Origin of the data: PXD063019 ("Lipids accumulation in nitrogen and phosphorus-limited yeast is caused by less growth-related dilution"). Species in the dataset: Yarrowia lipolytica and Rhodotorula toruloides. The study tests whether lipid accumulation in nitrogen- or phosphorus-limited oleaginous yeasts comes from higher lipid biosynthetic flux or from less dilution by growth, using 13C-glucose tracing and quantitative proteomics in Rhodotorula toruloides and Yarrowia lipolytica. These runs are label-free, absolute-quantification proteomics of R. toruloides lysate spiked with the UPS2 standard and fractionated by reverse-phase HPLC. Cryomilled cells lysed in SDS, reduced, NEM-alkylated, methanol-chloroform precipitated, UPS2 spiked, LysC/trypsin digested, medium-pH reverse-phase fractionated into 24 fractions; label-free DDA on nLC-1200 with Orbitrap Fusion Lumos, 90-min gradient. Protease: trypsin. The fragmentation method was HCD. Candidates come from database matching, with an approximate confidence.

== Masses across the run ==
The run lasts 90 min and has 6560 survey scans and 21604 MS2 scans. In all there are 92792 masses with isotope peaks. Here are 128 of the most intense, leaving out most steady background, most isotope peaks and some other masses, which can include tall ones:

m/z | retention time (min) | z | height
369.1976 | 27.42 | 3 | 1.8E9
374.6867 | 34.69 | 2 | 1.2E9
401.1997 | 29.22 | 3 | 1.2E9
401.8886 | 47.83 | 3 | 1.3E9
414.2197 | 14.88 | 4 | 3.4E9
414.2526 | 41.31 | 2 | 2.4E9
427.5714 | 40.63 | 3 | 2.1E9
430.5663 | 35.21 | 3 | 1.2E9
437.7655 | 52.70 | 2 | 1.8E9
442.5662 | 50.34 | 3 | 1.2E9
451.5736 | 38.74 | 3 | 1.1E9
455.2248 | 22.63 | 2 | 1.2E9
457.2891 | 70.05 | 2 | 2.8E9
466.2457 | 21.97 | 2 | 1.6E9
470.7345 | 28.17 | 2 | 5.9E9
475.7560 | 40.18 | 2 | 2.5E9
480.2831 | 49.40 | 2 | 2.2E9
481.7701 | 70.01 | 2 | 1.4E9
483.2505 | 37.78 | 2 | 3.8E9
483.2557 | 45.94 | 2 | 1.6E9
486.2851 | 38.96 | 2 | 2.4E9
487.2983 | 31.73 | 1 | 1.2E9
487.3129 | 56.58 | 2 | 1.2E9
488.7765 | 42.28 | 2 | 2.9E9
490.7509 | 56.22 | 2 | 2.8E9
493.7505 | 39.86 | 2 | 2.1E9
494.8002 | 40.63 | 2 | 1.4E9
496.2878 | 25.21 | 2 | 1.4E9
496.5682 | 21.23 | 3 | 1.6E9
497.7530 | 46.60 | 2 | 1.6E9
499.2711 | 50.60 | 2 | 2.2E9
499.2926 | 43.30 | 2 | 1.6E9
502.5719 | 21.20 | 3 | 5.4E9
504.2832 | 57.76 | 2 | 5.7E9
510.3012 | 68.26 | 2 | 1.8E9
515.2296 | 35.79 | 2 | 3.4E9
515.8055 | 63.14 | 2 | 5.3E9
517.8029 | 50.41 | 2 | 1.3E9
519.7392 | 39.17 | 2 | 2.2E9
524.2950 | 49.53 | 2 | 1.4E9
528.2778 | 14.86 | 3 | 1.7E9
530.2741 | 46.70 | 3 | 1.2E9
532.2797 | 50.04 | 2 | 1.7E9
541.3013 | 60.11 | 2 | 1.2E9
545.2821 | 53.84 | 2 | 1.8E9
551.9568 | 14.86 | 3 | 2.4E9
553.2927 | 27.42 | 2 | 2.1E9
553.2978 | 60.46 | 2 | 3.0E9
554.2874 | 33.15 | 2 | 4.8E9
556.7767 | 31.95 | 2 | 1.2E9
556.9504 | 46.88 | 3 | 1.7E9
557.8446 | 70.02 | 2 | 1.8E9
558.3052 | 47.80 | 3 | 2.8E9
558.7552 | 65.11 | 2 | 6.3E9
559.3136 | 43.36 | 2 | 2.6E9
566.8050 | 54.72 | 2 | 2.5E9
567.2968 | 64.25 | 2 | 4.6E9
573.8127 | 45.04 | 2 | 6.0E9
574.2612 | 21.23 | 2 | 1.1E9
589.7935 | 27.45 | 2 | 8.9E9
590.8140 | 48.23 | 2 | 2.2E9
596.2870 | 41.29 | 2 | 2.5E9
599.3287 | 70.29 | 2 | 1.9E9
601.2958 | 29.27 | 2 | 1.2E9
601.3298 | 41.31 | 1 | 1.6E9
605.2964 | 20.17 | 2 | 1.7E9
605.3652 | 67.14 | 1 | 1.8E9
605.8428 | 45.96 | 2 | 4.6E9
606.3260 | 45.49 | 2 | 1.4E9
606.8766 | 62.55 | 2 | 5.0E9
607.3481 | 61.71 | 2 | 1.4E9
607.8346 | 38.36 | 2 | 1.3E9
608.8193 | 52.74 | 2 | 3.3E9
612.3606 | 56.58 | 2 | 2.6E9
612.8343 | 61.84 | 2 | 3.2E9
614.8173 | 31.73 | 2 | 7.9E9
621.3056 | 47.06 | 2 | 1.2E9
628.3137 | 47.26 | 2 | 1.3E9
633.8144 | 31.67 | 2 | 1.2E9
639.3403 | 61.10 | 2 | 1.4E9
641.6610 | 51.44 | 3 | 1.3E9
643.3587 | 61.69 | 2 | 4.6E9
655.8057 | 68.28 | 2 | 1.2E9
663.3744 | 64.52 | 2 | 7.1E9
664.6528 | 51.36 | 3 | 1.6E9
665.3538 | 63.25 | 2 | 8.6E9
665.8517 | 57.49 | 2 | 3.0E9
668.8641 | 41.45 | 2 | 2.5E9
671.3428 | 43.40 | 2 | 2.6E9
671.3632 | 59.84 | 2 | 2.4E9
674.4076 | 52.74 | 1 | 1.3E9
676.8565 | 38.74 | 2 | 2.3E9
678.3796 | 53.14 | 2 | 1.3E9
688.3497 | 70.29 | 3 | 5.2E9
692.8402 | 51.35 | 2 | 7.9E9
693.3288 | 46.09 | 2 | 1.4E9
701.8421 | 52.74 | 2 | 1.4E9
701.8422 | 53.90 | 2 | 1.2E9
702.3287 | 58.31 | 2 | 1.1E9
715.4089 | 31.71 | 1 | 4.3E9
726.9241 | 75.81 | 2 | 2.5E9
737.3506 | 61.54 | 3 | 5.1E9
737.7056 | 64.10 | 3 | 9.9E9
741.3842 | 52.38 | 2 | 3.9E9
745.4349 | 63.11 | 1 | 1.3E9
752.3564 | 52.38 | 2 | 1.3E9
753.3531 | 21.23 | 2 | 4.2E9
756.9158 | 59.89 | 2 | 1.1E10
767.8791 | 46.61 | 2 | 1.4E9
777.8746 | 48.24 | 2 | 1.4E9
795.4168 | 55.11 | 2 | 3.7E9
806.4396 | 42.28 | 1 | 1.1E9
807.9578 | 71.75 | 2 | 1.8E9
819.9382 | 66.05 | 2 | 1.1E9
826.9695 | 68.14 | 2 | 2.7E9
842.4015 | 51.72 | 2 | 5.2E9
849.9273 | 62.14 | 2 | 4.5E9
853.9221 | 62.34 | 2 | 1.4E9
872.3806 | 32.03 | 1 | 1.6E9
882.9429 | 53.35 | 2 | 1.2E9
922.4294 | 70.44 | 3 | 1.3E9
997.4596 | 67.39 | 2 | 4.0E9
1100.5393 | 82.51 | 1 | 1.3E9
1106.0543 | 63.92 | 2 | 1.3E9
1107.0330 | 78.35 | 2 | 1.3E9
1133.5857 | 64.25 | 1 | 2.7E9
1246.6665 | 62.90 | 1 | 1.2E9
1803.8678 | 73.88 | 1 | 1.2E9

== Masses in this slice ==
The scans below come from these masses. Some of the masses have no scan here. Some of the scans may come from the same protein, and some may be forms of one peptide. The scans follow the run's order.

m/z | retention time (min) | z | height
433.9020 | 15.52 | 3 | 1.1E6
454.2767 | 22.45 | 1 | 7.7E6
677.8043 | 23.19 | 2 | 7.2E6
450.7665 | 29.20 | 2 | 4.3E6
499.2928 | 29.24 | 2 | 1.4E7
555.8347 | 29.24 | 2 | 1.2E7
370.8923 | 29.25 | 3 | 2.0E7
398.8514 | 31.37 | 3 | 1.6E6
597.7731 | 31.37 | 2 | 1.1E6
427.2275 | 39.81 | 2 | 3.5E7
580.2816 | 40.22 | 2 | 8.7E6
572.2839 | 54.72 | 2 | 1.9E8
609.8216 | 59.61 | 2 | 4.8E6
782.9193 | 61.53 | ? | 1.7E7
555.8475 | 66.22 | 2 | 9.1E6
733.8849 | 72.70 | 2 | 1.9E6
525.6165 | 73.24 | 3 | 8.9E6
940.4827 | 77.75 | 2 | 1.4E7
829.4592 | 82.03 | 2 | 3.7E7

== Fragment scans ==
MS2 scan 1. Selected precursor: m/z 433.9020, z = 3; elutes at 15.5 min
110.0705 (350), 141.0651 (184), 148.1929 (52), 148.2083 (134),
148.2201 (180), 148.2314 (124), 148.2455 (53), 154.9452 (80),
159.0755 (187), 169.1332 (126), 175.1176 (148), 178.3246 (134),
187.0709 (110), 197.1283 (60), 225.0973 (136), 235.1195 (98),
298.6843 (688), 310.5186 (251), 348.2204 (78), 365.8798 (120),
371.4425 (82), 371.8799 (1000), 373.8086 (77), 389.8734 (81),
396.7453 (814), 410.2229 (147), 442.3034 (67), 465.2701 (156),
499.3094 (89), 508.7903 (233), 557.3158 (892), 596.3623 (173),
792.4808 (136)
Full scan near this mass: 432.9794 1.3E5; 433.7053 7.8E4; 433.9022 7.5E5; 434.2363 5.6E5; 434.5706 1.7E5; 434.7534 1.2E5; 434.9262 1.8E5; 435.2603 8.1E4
Fragment matches:
- y1, 175.1176
- y4, 499.3094
- y5, 596.3623
- y5^2, 298.6843
- y6^2, 348.2204
- y7, 792.4808
- y7^2, 396.7453
- y8^2, 465.2701
- y9^2, 508.7903
- y10^2, 557.3158
- y10^3, 371.8799
- y11^3, 410.2229
- b2, 187.0709
- a2, 159.0755
- internal-PV-CO, 169.1332
- internal-PV, 197.1283
- internal-SH, 225.0973
- internal-HP, 235.1195
- immonium H, 110.0705
Sequence: ADPSHPVPPARR
P(correct): 0.99

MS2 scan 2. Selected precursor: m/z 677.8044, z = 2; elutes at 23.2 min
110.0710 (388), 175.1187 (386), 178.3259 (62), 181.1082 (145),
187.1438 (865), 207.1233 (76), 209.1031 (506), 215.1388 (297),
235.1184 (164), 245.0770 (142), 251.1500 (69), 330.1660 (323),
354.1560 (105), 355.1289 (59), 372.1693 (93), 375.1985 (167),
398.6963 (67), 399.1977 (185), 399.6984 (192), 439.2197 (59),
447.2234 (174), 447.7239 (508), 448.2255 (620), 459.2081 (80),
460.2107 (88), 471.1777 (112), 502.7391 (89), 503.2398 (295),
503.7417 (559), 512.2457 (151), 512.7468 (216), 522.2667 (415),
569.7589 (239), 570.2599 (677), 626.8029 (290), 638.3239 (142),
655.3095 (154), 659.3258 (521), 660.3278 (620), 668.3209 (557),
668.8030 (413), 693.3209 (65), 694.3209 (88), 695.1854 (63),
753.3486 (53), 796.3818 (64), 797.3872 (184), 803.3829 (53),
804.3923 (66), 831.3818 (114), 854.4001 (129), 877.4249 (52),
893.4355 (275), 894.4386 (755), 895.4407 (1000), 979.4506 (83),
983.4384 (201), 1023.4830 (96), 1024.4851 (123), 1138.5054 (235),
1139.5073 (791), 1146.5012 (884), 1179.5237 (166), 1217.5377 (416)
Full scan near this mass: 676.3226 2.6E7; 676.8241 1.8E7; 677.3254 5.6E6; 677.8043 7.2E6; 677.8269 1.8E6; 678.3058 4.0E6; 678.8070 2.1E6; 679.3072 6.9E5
Fragment matches:
- y1, 175.1187
- y5, 638.3239
- y6, 753.3486
- y7, 854.4001
- y8, 983.4384
- y9, 1146.5012
- y10, 1217.5377
- b2, 209.1031
- b3, 372.1693
- b3-H2O, 354.1560
- a2, 181.1082
- prec-H2O^2, 668.8030
- immonium H, 110.0710
Sequence: HAYETDQTSFR
P(correct): 0.99

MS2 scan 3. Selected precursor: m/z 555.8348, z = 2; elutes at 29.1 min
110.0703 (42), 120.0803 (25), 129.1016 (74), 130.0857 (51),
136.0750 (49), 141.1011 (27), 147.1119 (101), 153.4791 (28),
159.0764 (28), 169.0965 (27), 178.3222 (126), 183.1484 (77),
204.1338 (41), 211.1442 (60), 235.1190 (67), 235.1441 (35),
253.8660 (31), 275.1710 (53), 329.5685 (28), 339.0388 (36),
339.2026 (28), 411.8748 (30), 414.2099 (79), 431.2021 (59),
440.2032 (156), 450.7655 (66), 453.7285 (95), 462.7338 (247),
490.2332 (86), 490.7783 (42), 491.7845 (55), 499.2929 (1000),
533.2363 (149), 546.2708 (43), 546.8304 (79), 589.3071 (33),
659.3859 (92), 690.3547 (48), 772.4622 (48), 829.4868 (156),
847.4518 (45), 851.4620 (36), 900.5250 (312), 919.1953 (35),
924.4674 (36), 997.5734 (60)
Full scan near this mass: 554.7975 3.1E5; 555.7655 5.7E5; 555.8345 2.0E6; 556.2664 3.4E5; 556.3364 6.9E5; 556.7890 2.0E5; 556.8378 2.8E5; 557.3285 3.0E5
Fragment matches:
- y1, 147.1119
- y6, 659.3859
- y7, 772.4622
- y8, 829.4868
- y9, 900.5250
- y9^2, 450.7655
- y10, 997.5734
- y10^2, 499.2929
- b2, 211.1442
- b4, 339.2026
- y1-H2O, 129.1016
- y1-NH3, 130.0857
- y10-NH3^2, 490.7783
- a2, 183.1484
- prec-H2O^2, 546.8304
- internal-PA-CO, 141.1011
- internal-PA, 169.0965
Sequence: LPAGLSRPTAK
P(correct): 0.99

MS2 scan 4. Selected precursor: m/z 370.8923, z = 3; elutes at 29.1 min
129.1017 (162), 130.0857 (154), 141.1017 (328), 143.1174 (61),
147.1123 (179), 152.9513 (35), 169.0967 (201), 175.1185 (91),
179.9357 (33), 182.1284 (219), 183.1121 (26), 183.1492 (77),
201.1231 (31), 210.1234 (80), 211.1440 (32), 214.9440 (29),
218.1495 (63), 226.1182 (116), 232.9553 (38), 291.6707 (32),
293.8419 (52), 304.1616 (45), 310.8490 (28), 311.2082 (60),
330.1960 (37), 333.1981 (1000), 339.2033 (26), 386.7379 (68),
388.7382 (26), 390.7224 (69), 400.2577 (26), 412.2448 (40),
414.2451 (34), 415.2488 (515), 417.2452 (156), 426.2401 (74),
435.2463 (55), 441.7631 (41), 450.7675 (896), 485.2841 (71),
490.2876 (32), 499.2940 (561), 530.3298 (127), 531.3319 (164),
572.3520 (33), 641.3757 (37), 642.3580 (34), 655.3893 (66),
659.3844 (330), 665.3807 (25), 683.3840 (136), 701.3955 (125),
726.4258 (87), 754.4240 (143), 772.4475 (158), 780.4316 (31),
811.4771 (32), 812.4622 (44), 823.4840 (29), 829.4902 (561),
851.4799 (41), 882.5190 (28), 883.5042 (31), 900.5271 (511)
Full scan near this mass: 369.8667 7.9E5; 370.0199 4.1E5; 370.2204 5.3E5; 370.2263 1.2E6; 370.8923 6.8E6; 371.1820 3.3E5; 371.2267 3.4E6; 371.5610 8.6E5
Same neutral mass as scan 3, in a different charge state and at about the same time. Recurring here: that scan's b2, b4, y1, y6, y8, y9, y9^2 and y10^2.
Fragment matches:
- y1, 147.1123
- y2, 218.1495
- y5, 572.3520
- y6, 659.3844
- y6^2, 330.1960
- y7^2, 386.7379
- y8, 829.4902
- y8^2, 415.2488
- y9, 900.5271
- y9^2, 450.7675
- y10^2, 499.2940
- y10^3, 333.1981
- b2, 211.1440
- b4, 339.2033
- y1-H2O, 129.1017
- y1-NH3, 130.0857
- y2-NH3, 201.1231
- y6-H2O, 641.3757
- y6-NH3, 642.3580
- y8-H2O, 811.4771
- y8-NH3, 812.4622
- y9-H2O, 882.5190
- y9-NH3, 883.5042
- y9-H2O^2, 441.7631
- y10-H2O^2, 490.2876
- a2, 183.1492
- a4, 311.2082
- internal-PA-CO, 141.1017
- internal-PA, 169.0967
- internal-PAG, 226.1182
- internal-GLSR, 414.2451
Sequence: LPAGLSRPTAK
P(correct): 0.99

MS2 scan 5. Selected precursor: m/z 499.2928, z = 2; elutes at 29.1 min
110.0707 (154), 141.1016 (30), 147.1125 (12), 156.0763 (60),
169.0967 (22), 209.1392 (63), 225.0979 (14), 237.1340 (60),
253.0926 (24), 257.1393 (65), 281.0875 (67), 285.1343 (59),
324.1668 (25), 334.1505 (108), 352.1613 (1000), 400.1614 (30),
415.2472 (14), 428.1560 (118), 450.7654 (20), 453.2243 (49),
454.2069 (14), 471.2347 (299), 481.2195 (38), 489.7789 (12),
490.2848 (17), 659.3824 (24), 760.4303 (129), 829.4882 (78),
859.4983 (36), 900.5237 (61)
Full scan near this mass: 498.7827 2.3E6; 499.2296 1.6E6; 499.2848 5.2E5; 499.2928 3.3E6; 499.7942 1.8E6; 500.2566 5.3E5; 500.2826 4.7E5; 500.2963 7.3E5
Relative to scan 3, the neutral mass is about 113.08 Da lighter. The two peak together, so the shorter may have broken off the longer in the ion source. The peaks in common include scan 3's y1, y6, y8, y9 and y9^2.
Fragment matches:
- y1, 147.1125
- y6, 659.3824
- y8, 829.4882
- y8^2, 415.2472
- y9, 900.5237
- y9^2, 450.7654
- b2, 169.0967
- a2, 141.1016
- prec-H2O^2, 490.2848
Sequence: PAGLSRPTAK
P(correct): 0.75

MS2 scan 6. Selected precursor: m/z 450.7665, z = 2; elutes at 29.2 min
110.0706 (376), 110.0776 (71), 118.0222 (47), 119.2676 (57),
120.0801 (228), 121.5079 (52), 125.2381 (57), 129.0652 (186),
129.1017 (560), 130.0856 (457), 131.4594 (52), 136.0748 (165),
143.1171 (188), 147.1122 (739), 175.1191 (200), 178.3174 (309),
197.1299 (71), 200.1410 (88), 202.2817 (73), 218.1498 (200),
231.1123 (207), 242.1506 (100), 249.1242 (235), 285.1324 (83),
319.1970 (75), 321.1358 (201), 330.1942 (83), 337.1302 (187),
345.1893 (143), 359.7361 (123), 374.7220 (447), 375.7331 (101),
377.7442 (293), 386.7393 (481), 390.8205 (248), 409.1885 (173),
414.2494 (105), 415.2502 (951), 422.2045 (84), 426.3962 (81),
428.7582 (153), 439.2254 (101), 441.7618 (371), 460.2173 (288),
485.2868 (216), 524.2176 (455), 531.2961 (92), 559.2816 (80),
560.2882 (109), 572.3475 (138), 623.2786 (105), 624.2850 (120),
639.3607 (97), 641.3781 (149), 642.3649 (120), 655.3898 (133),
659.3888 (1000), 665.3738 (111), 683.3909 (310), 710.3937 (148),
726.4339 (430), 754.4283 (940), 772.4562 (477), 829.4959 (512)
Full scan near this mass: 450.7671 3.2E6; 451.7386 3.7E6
Against scan 3, this peptide measures about 210.14 Da lighter. The peaks in common include scan 3's y1, y6, y7 and y8. Shifted by that mass: that scan's b4 to 129.0652 (b2 here).
Fragment matches:
- y1, 147.1122
- y2, 218.1498
- y3, 319.1970
- y5, 572.3475
- y6, 659.3888
- y6^2, 330.1942
- y7, 772.4562
- y7^2, 386.7393
- y8, 829.4959
- y8^2, 415.2502
- b2, 129.0652
- b3, 242.1506
- b5, 485.2868
- b7, 683.3909
- b8, 754.4283
- y1-H2O, 129.1017
- y1-NH3, 130.0856
- y2-H2O, 200.1410
- y6-H2O, 641.3781
- y6-NH3, 642.3649
- b7-H2O, 665.3738
- a7, 655.3898
- prec-H2O^2, 441.7618
- internal-GLSR, 414.2494
Sequence: AGLSRPTAK
P(correct): 0.99

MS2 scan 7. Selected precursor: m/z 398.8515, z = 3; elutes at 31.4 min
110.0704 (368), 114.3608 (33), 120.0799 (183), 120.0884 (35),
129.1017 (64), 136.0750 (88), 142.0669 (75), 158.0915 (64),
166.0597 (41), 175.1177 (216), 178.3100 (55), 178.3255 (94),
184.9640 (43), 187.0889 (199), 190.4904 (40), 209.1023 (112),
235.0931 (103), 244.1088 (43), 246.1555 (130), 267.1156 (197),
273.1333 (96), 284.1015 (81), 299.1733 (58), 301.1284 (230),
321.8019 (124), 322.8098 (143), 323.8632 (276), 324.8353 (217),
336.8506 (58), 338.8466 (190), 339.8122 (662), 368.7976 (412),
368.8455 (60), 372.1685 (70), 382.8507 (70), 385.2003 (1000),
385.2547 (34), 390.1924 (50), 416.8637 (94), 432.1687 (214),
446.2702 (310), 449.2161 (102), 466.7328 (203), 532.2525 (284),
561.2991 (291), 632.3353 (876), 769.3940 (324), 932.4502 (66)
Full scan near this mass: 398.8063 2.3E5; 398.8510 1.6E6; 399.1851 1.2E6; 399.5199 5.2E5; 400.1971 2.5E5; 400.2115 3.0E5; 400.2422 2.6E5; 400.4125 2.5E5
Fragment matches:
- y1, 175.1177
- y2, 246.1555
- y4, 446.2702
- y5, 561.2991
- y6, 632.3353
- y7, 769.3940
- y7^2, 385.2003
- y8, 932.4502
- y8^2, 466.7328
- y9^2, 532.2525
- y1-NH3, 158.0915
- a2, 235.0931
- internal-HA, 209.1023
- internal-YH-CO, 273.1333
- internal-YH, 301.1284
- internal-YHA, 372.1685
- internal-MYH, 432.1687
- immonium H, 110.0704
- immonium Y, 136.0750
Sequence: MMYHADSLAR
P(correct): 0.99

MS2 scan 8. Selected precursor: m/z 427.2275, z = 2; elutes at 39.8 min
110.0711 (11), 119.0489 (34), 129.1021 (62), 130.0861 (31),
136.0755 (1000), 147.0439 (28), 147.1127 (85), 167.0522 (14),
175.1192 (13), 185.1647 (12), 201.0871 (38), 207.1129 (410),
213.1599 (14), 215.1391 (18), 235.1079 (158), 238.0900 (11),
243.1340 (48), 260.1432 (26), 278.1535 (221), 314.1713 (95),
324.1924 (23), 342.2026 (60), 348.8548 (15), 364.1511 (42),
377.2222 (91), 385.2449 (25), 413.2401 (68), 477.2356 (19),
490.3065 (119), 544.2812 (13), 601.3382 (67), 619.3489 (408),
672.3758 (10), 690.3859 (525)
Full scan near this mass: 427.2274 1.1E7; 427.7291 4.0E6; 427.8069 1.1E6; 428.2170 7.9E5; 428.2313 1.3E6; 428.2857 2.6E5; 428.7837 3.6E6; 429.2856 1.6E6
Fragment matches:
- y1, 147.1127
- y2, 278.1535
- y3, 377.2222
- y4, 490.3065
- y5, 619.3489
- y6, 690.3859
- b2, 235.1079
- b3, 364.1511
- b4, 477.2356
- y1-H2O, 129.1021
- y1-NH3, 130.0861
- y2-H2O, 260.1432
- y5-H2O, 601.3382
- y6-H2O, 672.3758
- a2, 207.1129
- internal-LV-CO, 185.1647
- internal-AE, 201.0871
- internal-LV, 213.1599
- internal-EL-CO, 215.1391
- internal-EL, 243.1340
- internal-AEL, 314.1713
- internal-ELV-H2O, 324.1924
- internal-ELV, 342.2026
- internal-AELV, 413.2401
- immonium Y, 136.0755
Sequence: YAELVMK
P(correct): 0.99

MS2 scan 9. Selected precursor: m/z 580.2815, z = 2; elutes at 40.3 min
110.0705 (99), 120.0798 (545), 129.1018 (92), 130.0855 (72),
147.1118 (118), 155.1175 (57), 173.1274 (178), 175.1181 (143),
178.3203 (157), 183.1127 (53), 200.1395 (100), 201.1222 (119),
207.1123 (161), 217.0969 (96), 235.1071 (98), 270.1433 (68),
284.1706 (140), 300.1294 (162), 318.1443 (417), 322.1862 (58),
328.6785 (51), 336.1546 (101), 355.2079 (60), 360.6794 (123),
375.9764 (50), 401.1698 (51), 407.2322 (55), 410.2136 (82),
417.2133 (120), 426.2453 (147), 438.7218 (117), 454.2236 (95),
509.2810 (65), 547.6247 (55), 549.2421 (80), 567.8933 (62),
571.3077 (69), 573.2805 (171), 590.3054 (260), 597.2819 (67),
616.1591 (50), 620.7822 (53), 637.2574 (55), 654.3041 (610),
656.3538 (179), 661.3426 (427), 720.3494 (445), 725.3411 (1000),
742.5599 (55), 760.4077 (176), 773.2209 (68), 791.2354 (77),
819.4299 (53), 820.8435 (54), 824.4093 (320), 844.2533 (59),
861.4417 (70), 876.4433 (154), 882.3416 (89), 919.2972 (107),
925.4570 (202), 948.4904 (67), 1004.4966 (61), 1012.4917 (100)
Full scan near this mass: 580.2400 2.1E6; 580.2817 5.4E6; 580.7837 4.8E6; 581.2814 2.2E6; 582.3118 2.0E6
Fragment matches:
- y1, 175.1181
- y2, 322.1862
- y4, 597.2819
- y5, 654.3041
- y6, 725.3411
- y7, 824.4093
- y8, 925.4570
- y9, 1012.4917
- b2, 235.1071
- b3, 336.1546
- y5-CH4SO, 590.3054
- y6-CH4SO, 661.3426
- y7-CH4SO, 760.4077
- y8-H2O^2, 454.2236
- y9-CH4SO, 948.4904
- b2-H2O, 217.0969
- b3-H2O, 318.1443
- b4-H2O, 417.2133
- a2, 207.1123
- internal-TV-CO, 173.1274
- internal-TV-H2O, 183.1127
- internal-TV, 201.1222
- immonium F, 120.0798
Sequence: FSTVAGQM[Oxidation]FR
P(correct): 0.99

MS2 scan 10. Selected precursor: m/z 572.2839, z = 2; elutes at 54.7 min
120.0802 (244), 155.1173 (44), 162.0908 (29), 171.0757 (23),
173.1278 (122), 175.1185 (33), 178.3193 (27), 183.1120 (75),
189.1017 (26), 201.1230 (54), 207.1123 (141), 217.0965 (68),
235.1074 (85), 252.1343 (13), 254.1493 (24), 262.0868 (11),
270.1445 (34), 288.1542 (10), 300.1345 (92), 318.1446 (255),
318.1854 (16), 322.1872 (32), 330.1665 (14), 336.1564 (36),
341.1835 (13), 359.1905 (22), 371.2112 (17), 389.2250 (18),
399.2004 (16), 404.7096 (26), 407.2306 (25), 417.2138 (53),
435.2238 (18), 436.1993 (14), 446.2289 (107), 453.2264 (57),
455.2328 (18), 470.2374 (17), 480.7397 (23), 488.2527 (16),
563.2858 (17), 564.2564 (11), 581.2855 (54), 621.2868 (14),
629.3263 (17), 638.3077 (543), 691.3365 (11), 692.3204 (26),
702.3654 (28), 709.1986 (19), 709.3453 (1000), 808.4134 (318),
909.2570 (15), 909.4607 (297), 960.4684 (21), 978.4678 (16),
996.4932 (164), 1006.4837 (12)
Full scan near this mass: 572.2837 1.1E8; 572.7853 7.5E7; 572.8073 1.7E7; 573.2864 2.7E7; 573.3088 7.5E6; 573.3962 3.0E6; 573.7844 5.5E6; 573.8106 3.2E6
Against scan 9, the neutral mass is about 16.00 Da lighter. Shared peaks include scan 9's b2, b3, y1 and y2. Moved by the same mass: that scan's y4 to 581.2855, y5 to 638.3077, y6 to 709.3453, y7 to 808.4134, y8 to 909.4607.
Fragment matches:
- y1, 175.1185
- y2, 322.1872
- y3, 453.2264
- y4, 581.2855
- y5, 638.3077
- y6, 709.3453
- y7, 808.4134
- y7^2, 404.7096
- y8, 909.4607
- y8^2, 455.2328
- y9, 996.4932
- b2, 235.1074
- b3, 336.1564
- b4, 435.2238
- b6, 563.2858
- b7, 691.3365
- y3-NH3, 436.1993
- y4-NH3, 564.2564
- y5-NH3, 621.2868
- y6-NH3, 692.3204
- y8-H2O^2, 446.2289
- b2-H2O, 217.0965
- b3-H2O, 318.1446
- b4-H2O, 417.2138
- b5-H2O, 488.2527
- a2, 207.1123
- a4, 407.2306
- internal-TV-CO, 173.1278
- internal-TV-H2O, 183.1120
- internal-TV, 201.1230
- internal-STV-H2O, 270.1445
- internal-STV, 288.1542
- internal-STVA, 359.1905
- immonium F, 120.0802
Sequence: FSTVAGQMFR
P(correct): 0.99

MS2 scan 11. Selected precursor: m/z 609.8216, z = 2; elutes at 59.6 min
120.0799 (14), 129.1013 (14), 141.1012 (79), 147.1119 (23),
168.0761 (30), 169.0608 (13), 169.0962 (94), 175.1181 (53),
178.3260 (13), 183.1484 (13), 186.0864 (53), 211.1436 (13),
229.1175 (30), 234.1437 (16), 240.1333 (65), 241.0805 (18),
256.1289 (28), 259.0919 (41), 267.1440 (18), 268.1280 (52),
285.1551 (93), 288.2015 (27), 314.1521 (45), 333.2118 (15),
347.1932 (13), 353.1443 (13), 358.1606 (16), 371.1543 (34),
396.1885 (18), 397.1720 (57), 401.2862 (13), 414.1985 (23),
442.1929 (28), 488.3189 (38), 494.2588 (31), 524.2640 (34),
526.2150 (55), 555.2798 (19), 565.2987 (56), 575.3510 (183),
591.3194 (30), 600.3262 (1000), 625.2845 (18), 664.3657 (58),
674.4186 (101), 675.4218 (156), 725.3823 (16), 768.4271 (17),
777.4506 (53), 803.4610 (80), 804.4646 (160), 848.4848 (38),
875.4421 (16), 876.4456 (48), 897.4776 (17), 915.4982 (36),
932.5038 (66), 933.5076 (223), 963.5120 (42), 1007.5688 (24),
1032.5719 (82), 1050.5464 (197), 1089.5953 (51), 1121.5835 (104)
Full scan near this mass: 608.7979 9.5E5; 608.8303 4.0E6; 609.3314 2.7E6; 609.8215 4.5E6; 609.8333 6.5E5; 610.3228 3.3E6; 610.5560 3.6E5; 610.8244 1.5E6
Fragment matches:
- y1, 147.1119
- y3, 347.1932
- y4, 494.2588
- y5, 565.2987
- y6, 664.3657
- y7, 777.4506
- y8, 848.4848
- y9, 963.5120
- y10, 1050.5464
- y11, 1121.5835
- b2, 169.0962
- b3, 256.1289
- b4, 371.1543
- b5, 442.1929
- b6, 555.2798
- b8, 725.3823
- y1-H2O, 129.1013
- b4-H2O, 353.1443
- a2, 141.1012
- a5, 414.1985
- immonium F, 120.0799
Sequence: PASDALVAFAEK
P(correct): 0.99

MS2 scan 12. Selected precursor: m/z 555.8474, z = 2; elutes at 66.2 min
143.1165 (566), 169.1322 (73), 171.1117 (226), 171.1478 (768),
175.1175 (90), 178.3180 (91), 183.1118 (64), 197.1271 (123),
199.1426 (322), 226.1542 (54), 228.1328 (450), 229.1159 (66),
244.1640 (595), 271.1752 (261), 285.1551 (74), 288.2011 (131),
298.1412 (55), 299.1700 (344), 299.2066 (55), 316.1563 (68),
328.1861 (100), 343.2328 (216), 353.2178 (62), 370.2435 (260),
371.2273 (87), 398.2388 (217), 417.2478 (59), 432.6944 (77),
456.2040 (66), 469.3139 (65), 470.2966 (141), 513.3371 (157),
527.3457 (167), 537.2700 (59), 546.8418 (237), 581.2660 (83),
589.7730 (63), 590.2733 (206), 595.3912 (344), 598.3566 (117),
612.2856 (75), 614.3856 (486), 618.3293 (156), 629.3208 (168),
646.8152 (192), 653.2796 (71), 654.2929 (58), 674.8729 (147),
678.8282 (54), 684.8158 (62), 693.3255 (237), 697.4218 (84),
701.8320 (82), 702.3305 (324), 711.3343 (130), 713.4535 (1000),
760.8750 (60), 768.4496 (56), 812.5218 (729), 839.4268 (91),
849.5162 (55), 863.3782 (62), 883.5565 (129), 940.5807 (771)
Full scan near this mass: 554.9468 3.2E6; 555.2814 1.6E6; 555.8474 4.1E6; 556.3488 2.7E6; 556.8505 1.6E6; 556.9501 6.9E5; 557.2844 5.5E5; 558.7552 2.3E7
Fragment matches:
- y2, 244.1640
- y3, 343.2328
- y5, 513.3371
- y6, 614.3856
- y7, 713.4535
- y8, 812.5218
- y9, 883.5565
- y10, 940.5807
- b2, 171.1117
- b3, 228.1328
- b4, 299.1700
- b5, 398.2388
- b7, 598.3566
- y2-H2O, 226.1542
- b10-H2O, 849.5162
- a2, 143.1165
- a4, 271.1752
- a5, 370.2435
- prec-H2O^2, 546.8418
- internal-VP-CO, 169.1322
- internal-VV-CO, 171.1478
- internal-VP, 197.1271
- internal-VV, 199.1426
- internal-AVVT, 371.2273
Sequence: GLGAVVTGIVPK
P(correct): 0.99

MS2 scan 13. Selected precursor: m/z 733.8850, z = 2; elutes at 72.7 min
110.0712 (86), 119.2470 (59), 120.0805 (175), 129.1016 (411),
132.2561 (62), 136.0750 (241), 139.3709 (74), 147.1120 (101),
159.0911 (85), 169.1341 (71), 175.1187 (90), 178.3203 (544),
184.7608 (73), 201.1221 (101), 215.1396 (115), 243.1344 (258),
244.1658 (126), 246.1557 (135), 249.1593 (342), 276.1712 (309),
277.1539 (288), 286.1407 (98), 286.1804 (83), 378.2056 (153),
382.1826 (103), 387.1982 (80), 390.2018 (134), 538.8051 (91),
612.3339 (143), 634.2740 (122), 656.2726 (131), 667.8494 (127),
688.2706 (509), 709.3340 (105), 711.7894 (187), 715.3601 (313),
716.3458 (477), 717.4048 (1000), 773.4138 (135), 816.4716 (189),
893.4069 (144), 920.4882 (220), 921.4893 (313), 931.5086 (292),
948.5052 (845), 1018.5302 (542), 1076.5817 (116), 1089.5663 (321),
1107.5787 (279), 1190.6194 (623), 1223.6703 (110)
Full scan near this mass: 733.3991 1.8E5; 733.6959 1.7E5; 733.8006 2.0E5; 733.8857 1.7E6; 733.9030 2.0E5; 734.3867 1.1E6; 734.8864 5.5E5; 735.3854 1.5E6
Fragment matches:
- y1, 175.1187
- y6, 717.4048
- y7, 816.4716
- y8, 931.5086
- y9, 1018.5302
- y10, 1089.5663
- y11, 1190.6194
- b2, 277.1539
- b3, 378.2056
- b10, 1107.5787
- a2, 249.1593
- immonium F, 120.0805
- immonium Y, 136.0750
Sequence: YLTASDVPFLQGR
P(correct): 0.99

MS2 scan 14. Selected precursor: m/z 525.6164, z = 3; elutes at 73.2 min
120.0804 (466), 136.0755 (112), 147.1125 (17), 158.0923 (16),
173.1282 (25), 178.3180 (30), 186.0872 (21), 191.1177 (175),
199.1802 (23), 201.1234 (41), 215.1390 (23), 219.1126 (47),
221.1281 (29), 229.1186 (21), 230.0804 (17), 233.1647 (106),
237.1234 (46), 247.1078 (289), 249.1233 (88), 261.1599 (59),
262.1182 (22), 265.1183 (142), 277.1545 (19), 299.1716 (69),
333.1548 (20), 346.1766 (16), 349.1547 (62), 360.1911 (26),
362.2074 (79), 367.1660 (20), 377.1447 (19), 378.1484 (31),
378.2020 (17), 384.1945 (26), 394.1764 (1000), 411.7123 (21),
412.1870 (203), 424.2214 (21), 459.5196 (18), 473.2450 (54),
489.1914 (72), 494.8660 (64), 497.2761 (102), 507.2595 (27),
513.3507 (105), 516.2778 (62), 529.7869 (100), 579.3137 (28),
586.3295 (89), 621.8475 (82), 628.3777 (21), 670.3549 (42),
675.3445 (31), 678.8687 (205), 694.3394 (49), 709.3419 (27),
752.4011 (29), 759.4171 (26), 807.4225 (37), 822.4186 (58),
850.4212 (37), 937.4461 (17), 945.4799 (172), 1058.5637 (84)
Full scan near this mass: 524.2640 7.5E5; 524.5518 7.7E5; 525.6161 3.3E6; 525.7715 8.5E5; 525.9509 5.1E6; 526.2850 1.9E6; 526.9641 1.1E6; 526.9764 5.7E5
Fragment matches:
- y1, 147.1125
- y4, 513.3507
- y5, 628.3777
- y6, 759.4171
- y8, 945.4799
- y8^2, 473.2450
- y9, 1058.5637
- y9^2, 529.7869
- y10^2, 586.3295
- y11^2, 621.8475
- y12^2, 678.8687
- y13^2, 752.4011
- b2, 219.1126
- b3, 333.1548
- b7-NH3, 670.3549
- a2, 191.1177
- internal-NAL, 299.1716
- immonium F, 120.0804
Sequence: AFNALIGEMDPLRK
P(correct): 0.99

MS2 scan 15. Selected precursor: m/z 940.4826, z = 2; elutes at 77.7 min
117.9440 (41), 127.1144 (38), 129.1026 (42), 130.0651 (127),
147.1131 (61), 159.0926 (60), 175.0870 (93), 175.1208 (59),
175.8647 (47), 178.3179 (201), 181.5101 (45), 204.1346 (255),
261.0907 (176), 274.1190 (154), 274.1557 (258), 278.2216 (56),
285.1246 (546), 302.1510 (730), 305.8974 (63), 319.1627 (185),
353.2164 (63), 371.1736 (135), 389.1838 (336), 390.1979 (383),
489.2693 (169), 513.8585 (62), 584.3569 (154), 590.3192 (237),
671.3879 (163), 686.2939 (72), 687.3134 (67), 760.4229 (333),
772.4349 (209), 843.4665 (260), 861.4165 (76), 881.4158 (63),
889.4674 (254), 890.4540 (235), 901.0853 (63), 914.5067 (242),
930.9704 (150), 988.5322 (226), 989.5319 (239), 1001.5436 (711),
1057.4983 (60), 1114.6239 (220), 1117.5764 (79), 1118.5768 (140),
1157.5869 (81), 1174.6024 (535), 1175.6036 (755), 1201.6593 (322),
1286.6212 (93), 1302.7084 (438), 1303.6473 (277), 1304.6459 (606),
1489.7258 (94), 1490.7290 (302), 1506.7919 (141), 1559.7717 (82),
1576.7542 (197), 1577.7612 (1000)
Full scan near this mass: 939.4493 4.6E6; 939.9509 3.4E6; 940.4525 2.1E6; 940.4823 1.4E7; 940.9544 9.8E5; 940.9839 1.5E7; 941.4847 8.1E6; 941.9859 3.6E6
Fragment matches:
- y1, 175.1208
- y5, 584.3569
- y6, 671.3879
- y7, 772.4349
- y8, 843.4665
- y9, 914.5067
- y10, 1001.5436
- y11, 1114.6239
- y12, 1201.6593
- y13, 1302.7084
- y15, 1506.7919
- b2, 261.0907
- b8-H2O, 861.4165
Sequence: MELGFTSLSAATSPAQLR
P(correct): 0.99

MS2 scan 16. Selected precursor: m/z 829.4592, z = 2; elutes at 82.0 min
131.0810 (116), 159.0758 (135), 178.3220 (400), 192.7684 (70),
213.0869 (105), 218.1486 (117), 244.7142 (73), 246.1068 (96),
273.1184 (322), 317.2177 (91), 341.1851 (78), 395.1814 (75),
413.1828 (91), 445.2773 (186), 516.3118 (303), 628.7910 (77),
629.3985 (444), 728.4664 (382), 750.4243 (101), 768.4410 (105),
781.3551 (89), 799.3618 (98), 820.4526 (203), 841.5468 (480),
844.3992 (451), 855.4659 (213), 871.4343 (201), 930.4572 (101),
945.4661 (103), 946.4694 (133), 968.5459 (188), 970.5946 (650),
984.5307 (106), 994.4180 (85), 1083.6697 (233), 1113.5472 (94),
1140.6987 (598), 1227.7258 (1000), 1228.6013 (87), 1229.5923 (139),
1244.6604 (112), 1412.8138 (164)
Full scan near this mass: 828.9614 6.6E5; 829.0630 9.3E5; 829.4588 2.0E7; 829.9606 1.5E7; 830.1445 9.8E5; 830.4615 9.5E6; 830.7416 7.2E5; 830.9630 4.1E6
Fragment matches:
- y2, 218.1486
- y3, 317.2177
- y4, 445.2773
- y5, 516.3118
- y6, 629.3985
- y7, 728.4664
- y8, 841.5468
- y9, 970.5946
- y10, 1083.6697
- y11, 1140.6987
- y12, 1227.7258
- y14, 1412.8138
- y15^2, 750.4243
- b2, 159.0758
- b3, 246.1068
- b10, 930.4572
- b5-H2O, 413.1828
- b9-H2O, 799.3618
- a2, 131.0810
- prec-H2O^2, 820.4526
- internal-SGQ, 273.1184
Sequence: SASGQSGLELVLAQVAK
P(correct): 0.99

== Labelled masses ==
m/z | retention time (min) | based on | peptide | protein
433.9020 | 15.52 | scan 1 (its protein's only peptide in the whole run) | ADPSHPVPPARR | WD40-repeat-containing domain protein (A0A2T0ABP8) (rests on one peptide)
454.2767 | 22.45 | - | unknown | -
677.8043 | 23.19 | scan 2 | HAYETDQTSFR | Armadillo-type fold (A0A0K3CVP4)
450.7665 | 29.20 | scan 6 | AGLSRPTAK | Microtubule associated protein (A0A2T0A7T6)
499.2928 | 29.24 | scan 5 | PAGLSRPTAK (uncertain) | Microtubule associated protein (A0A2T0A7T6), if the peptide is right
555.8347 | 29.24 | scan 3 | LPAGLSRPTAK | Microtubule associated protein (A0A2T0A7T6)
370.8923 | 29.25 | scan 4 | LPAGLSRPTAK | Microtubule associated protein (A0A2T0A7T6)
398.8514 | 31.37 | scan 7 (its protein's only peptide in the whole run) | MMYHADSLAR | Chitobiosyldiphosphodolichol beta-mannosyltransferase (A0A0K3CEN2) (rests on one peptide)
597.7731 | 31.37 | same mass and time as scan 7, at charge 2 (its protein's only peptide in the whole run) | MMYHADSLAR | Chitobiosyldiphosphodolichol beta-mannosyltransferase (A0A0K3CEN2) (rests on one peptide)
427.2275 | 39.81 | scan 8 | YAELVMK | Microtubule associated protein (A0A2T0A7T6)
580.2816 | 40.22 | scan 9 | FSTVAGQM[Oxidation]FR | RHTO0S14e02718g1_1 (A0A061BBP5)
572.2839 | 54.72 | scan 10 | FSTVAGQMFR | RHTO0S14e02718g1_1 (A0A061BBP5)
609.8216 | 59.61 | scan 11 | PASDALVAFAEK | Microtubule associated protein (A0A2T0A7T6)
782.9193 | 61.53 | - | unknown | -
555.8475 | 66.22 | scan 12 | GLGAVVTGIVPK | RHTO0S14e02718g1_1 (A0A061BBP5)
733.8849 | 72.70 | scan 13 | YLTASDVPFLQGR | Armadillo-type fold (A0A0K3CVP4)
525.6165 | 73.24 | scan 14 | AFNALIGEMDPLRK | Microtubule associated protein (A0A2T0A7T6)
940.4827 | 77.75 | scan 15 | MELGFTSLSAATSPAQLR | Microtubule associated protein (A0A2T0A7T6)
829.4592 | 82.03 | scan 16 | SASGQSGLELVLAQVAK | Armadillo-type fold (A0A0K3CVP4)

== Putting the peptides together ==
- Scans 2, 13 and 16: 3 peptides of Armadillo-type fold (FGENESH: predicted gene_17.100, A0A0K3CVP4). These scans cover residues 491-503, 739-755 and 1026-1036 of its 1058 residues.
- Scans 3, 4, 6, 8, 11, 14 and 15: 6 peptides of Microtubule associated protein (AAT19DRAFT_15659, A0A2T0A7T6). These scans cover residues 882-895, 1147-1158, 1587-1597, 2105-2122 and 2224-2230 of its 2527 residues. Scan 5 may belong here too.
- Scans 9, 10 and 12: 2 peptides of RHTO0S14e02718g1_1 (RHTO0S_14e02718g, A0A061BBP5). These scans cover residues 78-89 and 264-273 of its 321 residues.